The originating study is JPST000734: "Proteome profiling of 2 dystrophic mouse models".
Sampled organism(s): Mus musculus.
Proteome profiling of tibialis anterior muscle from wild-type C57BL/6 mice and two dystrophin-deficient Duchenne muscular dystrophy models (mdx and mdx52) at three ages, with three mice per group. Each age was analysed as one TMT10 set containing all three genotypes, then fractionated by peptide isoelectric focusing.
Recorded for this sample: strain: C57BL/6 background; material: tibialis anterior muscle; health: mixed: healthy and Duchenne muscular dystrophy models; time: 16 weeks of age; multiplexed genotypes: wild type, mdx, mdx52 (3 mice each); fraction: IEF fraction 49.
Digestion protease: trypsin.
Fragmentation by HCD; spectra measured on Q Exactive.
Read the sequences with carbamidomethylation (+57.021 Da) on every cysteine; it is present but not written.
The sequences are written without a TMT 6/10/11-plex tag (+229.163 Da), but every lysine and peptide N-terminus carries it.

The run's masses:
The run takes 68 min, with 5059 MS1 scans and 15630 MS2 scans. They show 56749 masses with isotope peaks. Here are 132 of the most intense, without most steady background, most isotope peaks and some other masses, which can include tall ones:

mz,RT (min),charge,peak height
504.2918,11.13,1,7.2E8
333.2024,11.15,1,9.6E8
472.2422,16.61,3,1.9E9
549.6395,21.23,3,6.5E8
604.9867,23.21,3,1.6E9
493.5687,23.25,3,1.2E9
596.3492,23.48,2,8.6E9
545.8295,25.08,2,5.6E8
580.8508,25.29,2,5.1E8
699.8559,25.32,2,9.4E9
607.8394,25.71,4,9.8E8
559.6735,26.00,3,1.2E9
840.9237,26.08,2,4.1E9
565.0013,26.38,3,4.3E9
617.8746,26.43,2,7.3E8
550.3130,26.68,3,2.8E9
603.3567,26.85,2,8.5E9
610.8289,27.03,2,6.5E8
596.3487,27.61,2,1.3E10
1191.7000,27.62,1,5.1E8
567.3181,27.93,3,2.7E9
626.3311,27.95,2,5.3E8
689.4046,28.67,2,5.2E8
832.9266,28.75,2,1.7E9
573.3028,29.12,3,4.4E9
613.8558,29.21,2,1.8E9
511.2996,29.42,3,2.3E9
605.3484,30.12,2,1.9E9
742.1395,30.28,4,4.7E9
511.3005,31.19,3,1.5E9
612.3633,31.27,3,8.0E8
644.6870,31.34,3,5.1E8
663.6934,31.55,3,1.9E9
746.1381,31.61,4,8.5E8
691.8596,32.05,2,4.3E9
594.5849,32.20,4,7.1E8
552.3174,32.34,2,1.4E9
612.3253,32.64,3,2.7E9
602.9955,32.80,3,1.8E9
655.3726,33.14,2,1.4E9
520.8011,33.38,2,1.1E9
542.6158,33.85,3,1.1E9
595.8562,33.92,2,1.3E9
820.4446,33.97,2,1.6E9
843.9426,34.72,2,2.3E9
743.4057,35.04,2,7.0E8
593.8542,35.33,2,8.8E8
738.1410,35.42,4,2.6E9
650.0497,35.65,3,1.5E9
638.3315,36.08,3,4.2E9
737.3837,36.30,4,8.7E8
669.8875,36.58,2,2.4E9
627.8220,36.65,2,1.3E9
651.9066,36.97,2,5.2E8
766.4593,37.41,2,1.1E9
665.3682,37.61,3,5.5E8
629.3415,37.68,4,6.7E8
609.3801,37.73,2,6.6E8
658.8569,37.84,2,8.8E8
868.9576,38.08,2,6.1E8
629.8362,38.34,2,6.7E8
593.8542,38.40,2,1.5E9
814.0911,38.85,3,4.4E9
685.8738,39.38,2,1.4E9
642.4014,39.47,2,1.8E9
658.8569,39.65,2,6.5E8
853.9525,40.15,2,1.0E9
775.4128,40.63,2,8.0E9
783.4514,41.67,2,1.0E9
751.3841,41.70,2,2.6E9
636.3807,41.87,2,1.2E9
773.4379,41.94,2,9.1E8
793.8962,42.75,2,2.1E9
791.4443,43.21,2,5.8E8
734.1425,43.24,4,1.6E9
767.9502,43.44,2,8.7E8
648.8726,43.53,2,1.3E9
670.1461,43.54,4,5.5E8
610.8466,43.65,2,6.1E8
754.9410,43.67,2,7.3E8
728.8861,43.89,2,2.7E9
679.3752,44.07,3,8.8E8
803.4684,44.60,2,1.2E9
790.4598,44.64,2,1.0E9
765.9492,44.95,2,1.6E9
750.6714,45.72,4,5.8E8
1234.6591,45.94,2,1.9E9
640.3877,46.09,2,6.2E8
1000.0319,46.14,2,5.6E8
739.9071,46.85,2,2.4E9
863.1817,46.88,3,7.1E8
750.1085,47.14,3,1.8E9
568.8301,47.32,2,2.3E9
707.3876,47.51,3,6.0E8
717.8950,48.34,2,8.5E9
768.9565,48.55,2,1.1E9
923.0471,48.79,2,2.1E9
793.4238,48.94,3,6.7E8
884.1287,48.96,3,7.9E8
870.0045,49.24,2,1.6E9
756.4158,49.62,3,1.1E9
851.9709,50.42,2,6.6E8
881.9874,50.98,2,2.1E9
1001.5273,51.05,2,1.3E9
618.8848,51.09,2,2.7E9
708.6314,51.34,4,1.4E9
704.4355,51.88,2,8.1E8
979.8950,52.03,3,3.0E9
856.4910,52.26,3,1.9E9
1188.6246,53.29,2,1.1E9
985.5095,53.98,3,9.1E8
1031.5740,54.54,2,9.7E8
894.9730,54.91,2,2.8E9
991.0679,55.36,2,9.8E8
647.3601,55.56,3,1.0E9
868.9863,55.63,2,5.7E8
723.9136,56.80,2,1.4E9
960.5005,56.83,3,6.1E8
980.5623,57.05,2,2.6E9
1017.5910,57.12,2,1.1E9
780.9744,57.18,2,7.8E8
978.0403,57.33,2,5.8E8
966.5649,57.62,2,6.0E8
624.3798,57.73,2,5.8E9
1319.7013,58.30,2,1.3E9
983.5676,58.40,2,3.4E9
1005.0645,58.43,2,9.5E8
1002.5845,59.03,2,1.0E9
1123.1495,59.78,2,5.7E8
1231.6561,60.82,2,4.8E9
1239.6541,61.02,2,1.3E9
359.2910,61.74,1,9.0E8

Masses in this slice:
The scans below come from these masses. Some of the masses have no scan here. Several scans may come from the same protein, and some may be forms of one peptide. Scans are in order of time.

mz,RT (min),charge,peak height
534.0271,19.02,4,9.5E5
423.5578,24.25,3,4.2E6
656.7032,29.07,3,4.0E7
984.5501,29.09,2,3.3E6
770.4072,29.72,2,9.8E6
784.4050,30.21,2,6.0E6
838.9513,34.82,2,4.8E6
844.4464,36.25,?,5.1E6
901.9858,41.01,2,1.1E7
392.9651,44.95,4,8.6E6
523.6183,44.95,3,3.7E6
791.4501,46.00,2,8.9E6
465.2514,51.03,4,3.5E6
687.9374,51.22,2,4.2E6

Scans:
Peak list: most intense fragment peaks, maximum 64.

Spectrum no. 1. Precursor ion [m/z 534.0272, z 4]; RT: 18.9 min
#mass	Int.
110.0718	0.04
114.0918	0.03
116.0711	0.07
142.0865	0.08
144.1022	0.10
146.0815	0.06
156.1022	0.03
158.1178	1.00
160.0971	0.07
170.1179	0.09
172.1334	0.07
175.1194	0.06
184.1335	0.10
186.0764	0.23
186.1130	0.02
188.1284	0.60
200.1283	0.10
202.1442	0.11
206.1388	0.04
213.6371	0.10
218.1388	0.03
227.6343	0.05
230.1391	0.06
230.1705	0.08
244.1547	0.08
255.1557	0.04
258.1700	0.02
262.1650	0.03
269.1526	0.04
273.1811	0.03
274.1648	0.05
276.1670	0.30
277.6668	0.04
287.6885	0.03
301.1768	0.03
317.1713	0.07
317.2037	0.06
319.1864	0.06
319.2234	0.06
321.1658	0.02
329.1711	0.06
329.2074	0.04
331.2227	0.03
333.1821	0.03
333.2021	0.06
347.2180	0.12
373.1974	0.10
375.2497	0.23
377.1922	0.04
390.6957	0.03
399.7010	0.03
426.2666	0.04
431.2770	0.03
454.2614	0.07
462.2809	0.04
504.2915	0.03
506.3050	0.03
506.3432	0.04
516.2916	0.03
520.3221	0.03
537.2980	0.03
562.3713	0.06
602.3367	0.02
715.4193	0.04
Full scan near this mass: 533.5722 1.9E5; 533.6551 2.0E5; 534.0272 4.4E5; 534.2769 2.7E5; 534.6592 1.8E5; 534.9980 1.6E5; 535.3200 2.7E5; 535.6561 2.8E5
Best match: SHTQDTEDLEKDTR
Assignment confidence: 50%
Other candidates: none
Source protein: Protein LYRIC (Mtdh, Q80WJ7), if the peptide is right
Peaks accounted for: y1 at 175.12, y2 at 276.17, b1 at 317.20, b2 at 454.26, b2^2 at 227.63, b5^2 at 399.70, b3-H2O at 537.30, b3-H2O^2 at 269.15, b4-H2O^2 at 333.18, b5-H2O^2 at 390.70, a2 at 426.27, immonium H at 110.07, cleaved tag at 230.17

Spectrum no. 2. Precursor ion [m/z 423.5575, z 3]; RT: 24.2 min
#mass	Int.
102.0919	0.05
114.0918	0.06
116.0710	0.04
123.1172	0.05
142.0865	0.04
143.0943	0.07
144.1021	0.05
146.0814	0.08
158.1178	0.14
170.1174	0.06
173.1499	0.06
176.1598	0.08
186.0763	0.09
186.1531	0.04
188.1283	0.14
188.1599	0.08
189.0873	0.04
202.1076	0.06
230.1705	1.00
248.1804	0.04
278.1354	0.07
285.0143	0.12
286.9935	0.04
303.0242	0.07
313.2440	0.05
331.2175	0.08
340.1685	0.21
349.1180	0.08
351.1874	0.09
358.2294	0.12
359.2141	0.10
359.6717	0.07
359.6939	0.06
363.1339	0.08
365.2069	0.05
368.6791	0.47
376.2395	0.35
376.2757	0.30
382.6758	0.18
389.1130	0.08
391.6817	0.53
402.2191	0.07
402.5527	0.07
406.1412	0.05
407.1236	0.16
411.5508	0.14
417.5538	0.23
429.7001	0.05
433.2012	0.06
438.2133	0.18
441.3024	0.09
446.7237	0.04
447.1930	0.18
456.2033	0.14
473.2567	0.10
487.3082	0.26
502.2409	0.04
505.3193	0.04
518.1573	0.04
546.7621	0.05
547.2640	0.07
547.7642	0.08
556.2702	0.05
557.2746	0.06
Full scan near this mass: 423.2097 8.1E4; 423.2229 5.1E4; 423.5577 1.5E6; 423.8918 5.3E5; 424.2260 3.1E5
Best match: not identified

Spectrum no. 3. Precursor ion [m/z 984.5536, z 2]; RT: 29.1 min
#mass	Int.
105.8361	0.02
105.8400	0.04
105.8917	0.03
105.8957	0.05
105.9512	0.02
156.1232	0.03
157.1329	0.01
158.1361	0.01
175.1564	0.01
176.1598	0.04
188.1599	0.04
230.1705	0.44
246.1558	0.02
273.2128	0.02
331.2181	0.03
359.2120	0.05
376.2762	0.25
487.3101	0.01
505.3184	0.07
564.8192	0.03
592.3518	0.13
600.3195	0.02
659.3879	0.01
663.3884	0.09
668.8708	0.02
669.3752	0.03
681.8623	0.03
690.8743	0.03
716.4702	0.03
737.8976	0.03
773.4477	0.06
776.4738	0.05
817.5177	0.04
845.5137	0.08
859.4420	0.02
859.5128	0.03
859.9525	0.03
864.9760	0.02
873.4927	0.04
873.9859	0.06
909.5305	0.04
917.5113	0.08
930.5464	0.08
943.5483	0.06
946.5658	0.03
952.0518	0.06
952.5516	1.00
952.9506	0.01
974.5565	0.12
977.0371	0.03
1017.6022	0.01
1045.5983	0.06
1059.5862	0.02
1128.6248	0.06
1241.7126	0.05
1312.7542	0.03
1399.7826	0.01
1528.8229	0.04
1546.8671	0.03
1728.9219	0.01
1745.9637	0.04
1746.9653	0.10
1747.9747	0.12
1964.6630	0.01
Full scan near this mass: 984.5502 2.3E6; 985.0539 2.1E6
Best match: EKEEAM(+15.99)LASEK
Assignment confidence: 99%
Other candidates: none
Source protein: Smoothelin-like protein 1 (Smtnl1, Q99LM3)
Peaks accounted for: y1 at 376.28, y2 at 505.32, y3 at 592.35, y4 at 663.39, y5 at 776.47, b1 at 359.21, b2 at 716.47, b3 at 845.51, b4 at 974.56, b5 at 1045.60, y2-H2O at 487.31, y6-CH4SO at 859.51, y7-CH4SO at 930.55, y8-CH4SO at 1059.59, b6-CH4SO at 1128.62, b7-CH4SO at 1241.71, b8-CH4SO at 1312.75, b9-CH4SO at 1399.78, b10-CH4SO at 1528.82, a1 at 331.22, a3 at 817.52, a4 at 946.57, a5 at 1017.60, p-CH4SO^2 at 952.55, cleaved tag at 230.17

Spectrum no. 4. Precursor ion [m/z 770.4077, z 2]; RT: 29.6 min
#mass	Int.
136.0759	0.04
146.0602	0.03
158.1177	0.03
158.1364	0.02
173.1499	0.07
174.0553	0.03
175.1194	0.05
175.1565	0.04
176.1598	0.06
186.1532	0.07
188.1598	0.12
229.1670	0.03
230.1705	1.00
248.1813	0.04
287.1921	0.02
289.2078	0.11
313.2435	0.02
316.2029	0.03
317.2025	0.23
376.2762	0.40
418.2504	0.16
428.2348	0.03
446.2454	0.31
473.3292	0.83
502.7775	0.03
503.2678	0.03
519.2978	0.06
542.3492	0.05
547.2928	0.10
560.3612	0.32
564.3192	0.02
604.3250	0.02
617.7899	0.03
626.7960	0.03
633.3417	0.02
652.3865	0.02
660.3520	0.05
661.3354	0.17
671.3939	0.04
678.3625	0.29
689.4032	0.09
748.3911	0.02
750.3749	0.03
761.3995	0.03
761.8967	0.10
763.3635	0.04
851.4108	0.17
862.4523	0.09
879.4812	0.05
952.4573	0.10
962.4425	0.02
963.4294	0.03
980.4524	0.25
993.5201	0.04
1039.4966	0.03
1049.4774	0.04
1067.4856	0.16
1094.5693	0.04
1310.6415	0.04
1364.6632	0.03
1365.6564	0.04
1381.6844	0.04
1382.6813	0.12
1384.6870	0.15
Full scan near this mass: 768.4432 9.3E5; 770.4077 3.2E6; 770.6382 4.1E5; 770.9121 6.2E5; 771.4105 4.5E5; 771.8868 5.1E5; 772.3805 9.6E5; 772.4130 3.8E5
Best match: SETNW(+3.99)ESPK
Assignment confidence: 90%
Other candidates: none
Source protein: Protein LYRIC (Mtdh, Q80WJ7)
Peaks accounted for: y1 at 376.28, y2 at 473.33, y3 at 560.36, y4 at 689.40, y5 at 879.48, y6 at 993.52, y7 at 1094.57, b1 at 317.20, b2 at 446.25, b3 at 547.29, b4 at 661.34, b5 at 851.41, b6 at 980.45, b7 at 1067.49, y3-H2O at 542.35, y4-H2O at 671.39, y5-NH3 at 862.45, b2-H2O at 428.23, b6-H2O at 962.44, b6-NH3 at 963.43, b7-H2O at 1049.48, a1 at 289.21, a2 at 418.25, a3 at 519.30, a4 at 633.34, a6 at 952.46, a7 at 1039.50, p-H2O^2 at 761.40, p-NH3^2 at 761.90, cleaved tag at 230.17

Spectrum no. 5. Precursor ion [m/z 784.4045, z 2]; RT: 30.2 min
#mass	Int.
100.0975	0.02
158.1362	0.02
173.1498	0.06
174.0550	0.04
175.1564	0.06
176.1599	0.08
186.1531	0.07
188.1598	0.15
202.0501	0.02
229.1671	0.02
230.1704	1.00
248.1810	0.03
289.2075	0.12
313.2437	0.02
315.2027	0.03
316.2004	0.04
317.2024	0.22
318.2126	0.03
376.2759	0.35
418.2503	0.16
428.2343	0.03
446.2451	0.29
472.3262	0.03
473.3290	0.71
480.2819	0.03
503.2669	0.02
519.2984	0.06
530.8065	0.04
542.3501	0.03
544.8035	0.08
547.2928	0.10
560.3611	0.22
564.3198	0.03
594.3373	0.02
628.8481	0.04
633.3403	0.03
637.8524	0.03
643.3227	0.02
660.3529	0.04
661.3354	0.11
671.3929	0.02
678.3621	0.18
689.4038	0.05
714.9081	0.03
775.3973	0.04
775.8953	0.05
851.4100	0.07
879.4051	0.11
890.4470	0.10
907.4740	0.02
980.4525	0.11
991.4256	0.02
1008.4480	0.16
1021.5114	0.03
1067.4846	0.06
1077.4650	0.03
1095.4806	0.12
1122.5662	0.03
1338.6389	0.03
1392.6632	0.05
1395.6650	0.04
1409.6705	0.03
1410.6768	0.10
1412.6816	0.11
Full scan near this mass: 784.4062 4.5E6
Against scan 4, the neutral mass is about 27.99 Da heavier. The peaks in common include that scan's b1, b2, b3, b4, y1, y2, y3 and y4. Shifted by that mass: scan 4's b5 to 879.41, b6 to 1008.45, b7 to 1095.48, y5 to 907.47, y6 to 1021.51.
Best match: SETNW(+31.99)ESPK
Assignment confidence: 90%
Other candidates: none
Source protein: Protein LYRIC (Mtdh, Q80WJ7)
Peaks accounted for: y1 at 376.28, y2 at 473.33, y3 at 560.36, y4 at 689.40, y5 at 907.47, y6 at 1021.51, y7 at 1122.57, b1 at 317.20, b2 at 446.25, b3 at 547.29, b4 at 661.34, b5 at 879.41, b6 at 1008.45, b7 at 1095.48, y3-H2O at 542.35, y4-H2O at 671.39, y5-NH3 at 890.45, b2-H2O at 428.23, b4-H2O at 643.32, b6-NH3 at 991.43, b7-H2O at 1077.47, a1 at 289.21, a2 at 418.25, a3 at 519.30, a4 at 633.34, a5 at 851.41, a6 at 980.45, a7 at 1067.48, p-H2O^2 at 775.40, p-NH3^2 at 775.90, cleaved tag at 230.17

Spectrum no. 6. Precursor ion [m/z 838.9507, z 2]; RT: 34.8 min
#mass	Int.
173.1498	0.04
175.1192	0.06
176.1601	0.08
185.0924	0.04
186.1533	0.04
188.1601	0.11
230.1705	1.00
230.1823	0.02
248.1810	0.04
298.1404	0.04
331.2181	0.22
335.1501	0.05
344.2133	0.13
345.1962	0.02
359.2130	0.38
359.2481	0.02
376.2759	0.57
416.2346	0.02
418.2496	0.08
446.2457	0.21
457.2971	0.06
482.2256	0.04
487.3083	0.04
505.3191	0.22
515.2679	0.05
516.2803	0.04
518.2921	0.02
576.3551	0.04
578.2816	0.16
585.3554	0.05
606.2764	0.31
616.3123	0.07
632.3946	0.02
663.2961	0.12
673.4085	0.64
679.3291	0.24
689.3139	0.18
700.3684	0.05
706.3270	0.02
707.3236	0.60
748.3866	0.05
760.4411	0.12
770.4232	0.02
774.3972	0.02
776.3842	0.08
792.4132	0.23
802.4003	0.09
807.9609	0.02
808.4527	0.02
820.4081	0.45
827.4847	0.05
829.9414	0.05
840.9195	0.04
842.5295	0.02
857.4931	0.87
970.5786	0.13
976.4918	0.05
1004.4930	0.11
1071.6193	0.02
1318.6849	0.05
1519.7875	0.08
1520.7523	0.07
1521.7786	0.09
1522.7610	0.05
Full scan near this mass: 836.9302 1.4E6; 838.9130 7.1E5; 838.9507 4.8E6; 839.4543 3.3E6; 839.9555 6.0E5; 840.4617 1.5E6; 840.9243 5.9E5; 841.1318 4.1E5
Best match: ESCTLPSPAEK
Assignment confidence: 99%
Other candidates: none
Source protein: Complement component C7 (C7, D3YXF5)
Peaks accounted for: y1 at 376.28, y2 at 505.32, y3 at 576.36, y4 at 673.41, y5 at 760.44, y6 at 857.49, y7 at 970.58, y8 at 1071.62, y10 at 1318.68, b1 at 359.21, b2 at 446.25, b3 at 606.28, b4 at 707.32, b5 at 820.41, b7 at 1004.49, y1-NH3 at 359.25, y2-H2O at 487.31, b4-H2O at 689.31, b5-H2O at 802.40, a1 at 331.22, a2 at 418.25, a3 at 578.28, a4 at 679.33, a5 at 792.41, a7 at 976.49, p-H2O^2 at 829.94, PS internal at 185.09, PAE internal at 298.14, PSPAE internal at 482.23, cleaved tag at 230.17

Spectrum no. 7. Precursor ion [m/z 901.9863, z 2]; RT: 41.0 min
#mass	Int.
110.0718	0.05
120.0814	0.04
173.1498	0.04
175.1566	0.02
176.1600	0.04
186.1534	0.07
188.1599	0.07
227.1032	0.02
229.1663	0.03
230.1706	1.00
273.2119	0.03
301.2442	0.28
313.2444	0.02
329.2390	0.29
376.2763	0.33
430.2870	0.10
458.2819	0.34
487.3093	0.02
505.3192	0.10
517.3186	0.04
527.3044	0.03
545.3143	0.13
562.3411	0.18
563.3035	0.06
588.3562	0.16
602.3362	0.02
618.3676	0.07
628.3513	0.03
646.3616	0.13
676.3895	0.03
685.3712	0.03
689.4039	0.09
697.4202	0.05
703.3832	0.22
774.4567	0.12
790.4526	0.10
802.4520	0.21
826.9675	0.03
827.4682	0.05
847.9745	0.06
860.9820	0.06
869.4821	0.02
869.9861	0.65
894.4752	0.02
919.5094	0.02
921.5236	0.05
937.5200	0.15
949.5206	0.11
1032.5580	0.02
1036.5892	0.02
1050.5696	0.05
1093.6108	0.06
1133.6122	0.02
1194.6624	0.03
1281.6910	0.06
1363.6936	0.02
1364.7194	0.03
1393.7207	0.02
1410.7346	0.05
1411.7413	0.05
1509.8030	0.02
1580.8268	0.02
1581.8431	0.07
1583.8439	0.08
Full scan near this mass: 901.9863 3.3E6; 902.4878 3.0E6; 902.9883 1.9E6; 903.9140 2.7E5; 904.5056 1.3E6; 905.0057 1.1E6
Best match: VESTGVFTTM(+15.99)EK
Assignment confidence: 99%
Other candidates: none
Source protein: Glyceraldehyde-3-phosphate dehydrogenase (Gapdh, P16858)
Peaks accounted for: y1 at 376.28, y2 at 505.32, b1 at 329.24, b2 at 458.28, b3 at 545.31, b4 at 646.36, b5 at 703.38, b6 at 802.45, b7 at 949.52, b8 at 1050.57, y2-H2O at 487.31, y3-CH4SO at 588.36, y4-CH4SO at 689.40, y5-CH4SO at 790.45, y6-CH4SO at 937.52, y7-CH4SO at 1036.59, y8-CH4SO at 1093.61, y9-CH4SO at 1194.66, y10-CH4SO at 1281.69, y11-CH4SO at 1410.73, b3-H2O at 527.30, b4-H2O at 628.35, b5-H2O at 685.37, b8-H2O at 1032.56, b9-H2O at 1133.61, b11-CH4SO at 1363.69, a1 at 301.24, a2 at 430.29, a3 at 517.32, a4 at 618.37, a6 at 774.46, a7 at 921.52, p-CH4SO^2 at 869.99, immonium F at 120.08, cleaved tag at 230.17, y11-CH4SO iso1 at 1411.74

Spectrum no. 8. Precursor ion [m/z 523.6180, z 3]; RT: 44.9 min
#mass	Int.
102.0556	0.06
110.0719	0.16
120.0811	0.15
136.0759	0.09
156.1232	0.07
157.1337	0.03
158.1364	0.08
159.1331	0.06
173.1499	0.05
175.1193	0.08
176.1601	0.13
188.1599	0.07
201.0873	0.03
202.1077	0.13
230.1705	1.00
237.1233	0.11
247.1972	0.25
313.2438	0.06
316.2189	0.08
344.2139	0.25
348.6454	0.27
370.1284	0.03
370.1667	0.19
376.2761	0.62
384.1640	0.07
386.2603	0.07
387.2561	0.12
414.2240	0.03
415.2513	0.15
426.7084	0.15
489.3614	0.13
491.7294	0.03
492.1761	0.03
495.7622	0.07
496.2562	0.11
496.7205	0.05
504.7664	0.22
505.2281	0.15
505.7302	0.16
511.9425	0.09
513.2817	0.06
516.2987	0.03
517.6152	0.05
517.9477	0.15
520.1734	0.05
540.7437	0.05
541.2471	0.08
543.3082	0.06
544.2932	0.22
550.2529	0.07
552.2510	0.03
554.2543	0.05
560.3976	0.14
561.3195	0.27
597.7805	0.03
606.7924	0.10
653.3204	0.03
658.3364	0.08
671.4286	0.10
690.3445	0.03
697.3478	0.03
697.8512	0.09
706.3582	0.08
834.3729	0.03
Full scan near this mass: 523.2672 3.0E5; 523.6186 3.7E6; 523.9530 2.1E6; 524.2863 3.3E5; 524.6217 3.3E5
Best match: NAENAIEALK plus a calcium ion in place of two protons (+37.947 Da), site not determined
Assignment confidence: 90%
Other candidates: none
Source protein: Sarcoplasmic/endoplasmic reticulum calcium ATPase 1 (Atp2a1, Q8R429) (or a close relative)
Peaks accounted for: y1 at 376.28, y2 at 489.36, y3 at 560.40, y7^2 at 513.28, b1 at 344.21, b2 at 415.25, b3 at 544.29, b4 at 658.34, y7-NH3^2 at 504.77, a1 at 316.22, a2 at 387.26, a3 at 516.30, p-H2O^3 at 517.62, p-NH3^3 at 517.95, immonium E at 102.06, cleaved tag at 230.17

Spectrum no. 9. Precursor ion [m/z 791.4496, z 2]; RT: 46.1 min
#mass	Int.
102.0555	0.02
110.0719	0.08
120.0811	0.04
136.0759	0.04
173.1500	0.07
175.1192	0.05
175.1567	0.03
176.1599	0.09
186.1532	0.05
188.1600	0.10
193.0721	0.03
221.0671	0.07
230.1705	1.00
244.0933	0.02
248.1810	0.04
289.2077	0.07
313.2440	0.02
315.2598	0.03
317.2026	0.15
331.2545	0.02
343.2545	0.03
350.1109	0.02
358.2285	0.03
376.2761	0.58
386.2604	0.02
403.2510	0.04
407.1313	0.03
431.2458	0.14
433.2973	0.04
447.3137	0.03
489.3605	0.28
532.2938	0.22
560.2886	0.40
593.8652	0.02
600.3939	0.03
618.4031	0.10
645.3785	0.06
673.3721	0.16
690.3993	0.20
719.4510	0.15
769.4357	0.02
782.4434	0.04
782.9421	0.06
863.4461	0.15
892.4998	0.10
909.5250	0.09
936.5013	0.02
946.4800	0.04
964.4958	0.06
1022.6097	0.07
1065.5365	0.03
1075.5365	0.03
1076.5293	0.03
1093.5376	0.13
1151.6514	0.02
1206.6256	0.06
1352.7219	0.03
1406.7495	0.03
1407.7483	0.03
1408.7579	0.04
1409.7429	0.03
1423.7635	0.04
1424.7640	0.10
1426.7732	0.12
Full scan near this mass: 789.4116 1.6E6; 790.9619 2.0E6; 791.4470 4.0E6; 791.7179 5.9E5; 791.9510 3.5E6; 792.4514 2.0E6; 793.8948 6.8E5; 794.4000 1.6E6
Best match: SNELW(+3.99)TEIK
Assignment confidence: 90%
Other candidates: none
Source protein: Exportin-2 (Cse1l, Q9ERK4)
Peaks accounted for: y1 at 376.28, y2 at 489.36, y3 at 618.40, y4 at 719.45, y5 at 909.53, y6 at 1022.61, y7 at 1151.65, b1 at 317.20, b2 at 431.25, b3 at 560.29, b4 at 673.37, b5 at 863.45, b6 at 964.50, b7 at 1093.54, b8 at 1206.63, y3-H2O at 600.39, y5-NH3 at 892.50, b6-H2O at 946.48, b7-H2O at 1075.54, a1 at 289.21, a2 at 403.25, a3 at 532.29, a4 at 645.38, a6 at 936.50, a7 at 1065.54, p-H2O^2 at 782.44, p-NH3^2 at 782.94, NE internal at 244.09, immonium E at 102.06, cleaved tag at 230.17

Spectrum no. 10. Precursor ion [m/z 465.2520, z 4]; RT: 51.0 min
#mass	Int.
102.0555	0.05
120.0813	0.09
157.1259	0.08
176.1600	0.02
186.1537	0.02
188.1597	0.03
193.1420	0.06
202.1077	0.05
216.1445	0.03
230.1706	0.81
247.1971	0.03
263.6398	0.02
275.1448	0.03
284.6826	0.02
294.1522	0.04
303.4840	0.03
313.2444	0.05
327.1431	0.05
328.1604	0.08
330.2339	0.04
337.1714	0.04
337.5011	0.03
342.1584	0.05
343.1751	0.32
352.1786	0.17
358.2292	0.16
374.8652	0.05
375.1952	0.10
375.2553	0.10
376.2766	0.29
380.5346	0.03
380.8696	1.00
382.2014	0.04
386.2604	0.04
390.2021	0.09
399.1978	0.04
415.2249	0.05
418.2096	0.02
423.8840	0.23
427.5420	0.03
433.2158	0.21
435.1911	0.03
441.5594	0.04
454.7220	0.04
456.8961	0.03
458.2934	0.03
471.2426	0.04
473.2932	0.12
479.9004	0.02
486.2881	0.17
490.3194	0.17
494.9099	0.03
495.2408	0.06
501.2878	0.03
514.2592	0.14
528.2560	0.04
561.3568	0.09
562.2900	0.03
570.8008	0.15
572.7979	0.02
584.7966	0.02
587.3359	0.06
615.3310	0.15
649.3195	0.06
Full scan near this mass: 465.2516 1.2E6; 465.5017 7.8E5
Best match: QQEVVGFLEANK + a calcium ion in place of two protons (+37.947 Da) (site open)
Assignment confidence: 90%
Other candidates: none
Source protein: SH3 domain-binding glutamic acid-rich protein (Sh3bgr, Q9WUZ7)
Peaks accounted for: y1 at 376.28, y2 at 490.32, y3 at 561.36, y8^2 at 572.80, b1 at 358.23, b2 at 486.29, b3 at 615.33, y2-NH3 at 473.29, y7-H2O^2 at 514.26, a1 at 330.23, a2 at 458.29, a3 at 587.34, immonium E at 102.06, immonium F at 120.08, cleaved tag at 230.17

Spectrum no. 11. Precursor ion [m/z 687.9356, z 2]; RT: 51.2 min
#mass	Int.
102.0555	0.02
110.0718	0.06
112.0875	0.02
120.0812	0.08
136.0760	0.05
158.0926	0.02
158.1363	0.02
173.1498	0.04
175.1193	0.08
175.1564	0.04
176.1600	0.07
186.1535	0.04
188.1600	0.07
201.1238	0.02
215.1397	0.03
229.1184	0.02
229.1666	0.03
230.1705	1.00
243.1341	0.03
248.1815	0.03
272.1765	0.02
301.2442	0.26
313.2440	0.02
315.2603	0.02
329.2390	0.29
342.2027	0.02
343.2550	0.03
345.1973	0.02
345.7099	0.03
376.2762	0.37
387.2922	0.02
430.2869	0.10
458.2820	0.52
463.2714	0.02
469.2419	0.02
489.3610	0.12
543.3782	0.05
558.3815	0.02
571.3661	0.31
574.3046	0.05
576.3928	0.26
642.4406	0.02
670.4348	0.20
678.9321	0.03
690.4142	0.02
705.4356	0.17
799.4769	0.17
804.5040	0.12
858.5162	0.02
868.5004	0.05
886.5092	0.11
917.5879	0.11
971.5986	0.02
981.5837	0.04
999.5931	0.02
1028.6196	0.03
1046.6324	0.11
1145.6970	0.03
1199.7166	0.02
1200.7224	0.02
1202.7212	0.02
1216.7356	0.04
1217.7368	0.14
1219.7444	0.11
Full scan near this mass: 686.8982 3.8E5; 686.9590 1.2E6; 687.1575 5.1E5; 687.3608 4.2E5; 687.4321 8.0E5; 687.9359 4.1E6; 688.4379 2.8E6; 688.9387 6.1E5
Best match: VELVESLK
Assignment confidence: 99%
Other candidates: none
Source protein: Lipid droplet-regulating VLDL assembly factor AUP1 (Aup1, P70295)
Peaks accounted for: y1 at 376.28, y2 at 489.36, y3 at 576.39, y4 at 705.44, y5 at 804.50, y6 at 917.59, y7 at 1046.63, b1 at 329.24, b2 at 458.28, b3 at 571.37, b4 at 670.43, b5 at 799.48, b6 at 886.51, b7 at 999.59, y3-H2O at 558.38, y7-H2O at 1028.62, b6-H2O at 868.50, b7-H2O at 981.58, a1 at 301.24, a2 at 430.29, a4 at 642.44, a6 at 858.52, a7 at 971.60, p-H2O^2 at 678.93, SL internal at 201.12, EL-CO internal at 215.14, VE internal at 229.12, EL internal at 243.13, ELV internal at 342.20, immonium E at 102.06, cleaved tag at 230.17

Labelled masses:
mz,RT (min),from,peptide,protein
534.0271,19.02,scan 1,SHTQDTEDLEKDTR (only a guess),"Mtdh, if the peptide is right"
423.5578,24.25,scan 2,unknown,-
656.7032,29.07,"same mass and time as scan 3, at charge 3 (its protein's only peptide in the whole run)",EKEEAM(+15.99)LASEK,Smtnl1 (rests on one peptide)
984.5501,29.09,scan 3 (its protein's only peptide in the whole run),EKEEAM(+15.99)LASEK,Smtnl1 (rests on one peptide)
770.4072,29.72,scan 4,SETNW(+3.99)ESPK,Mtdh
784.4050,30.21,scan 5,SETNW(+31.99)ESPK,Mtdh
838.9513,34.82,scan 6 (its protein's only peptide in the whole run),ESCTLPSPAEK,C7 (rests on one peptide)
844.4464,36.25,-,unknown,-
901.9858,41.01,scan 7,VESTGVFTTM(+15.99)EK,Gapdh
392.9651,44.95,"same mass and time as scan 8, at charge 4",NAENAIEALK with a calcium ion in place of two protons (+37.947 Da); the site is not settled,Atp2a1 (or a close relative)
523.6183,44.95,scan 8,"NAENAIEALK, carrying a calcium ion in place of two protons (+37.947 Da) at an undetermined site",Atp2a1 (or a close relative)
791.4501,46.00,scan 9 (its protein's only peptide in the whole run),SNELW(+3.99)TEIK,Cse1l (rests on one peptide)
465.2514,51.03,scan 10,QQEVVGFLEANK with a calcium ion in place of two protons (+37.947 Da); the site is not settled,Sh3bgr
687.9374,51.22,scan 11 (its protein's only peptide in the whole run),VELVESLK,Aup1 (rests on one peptide)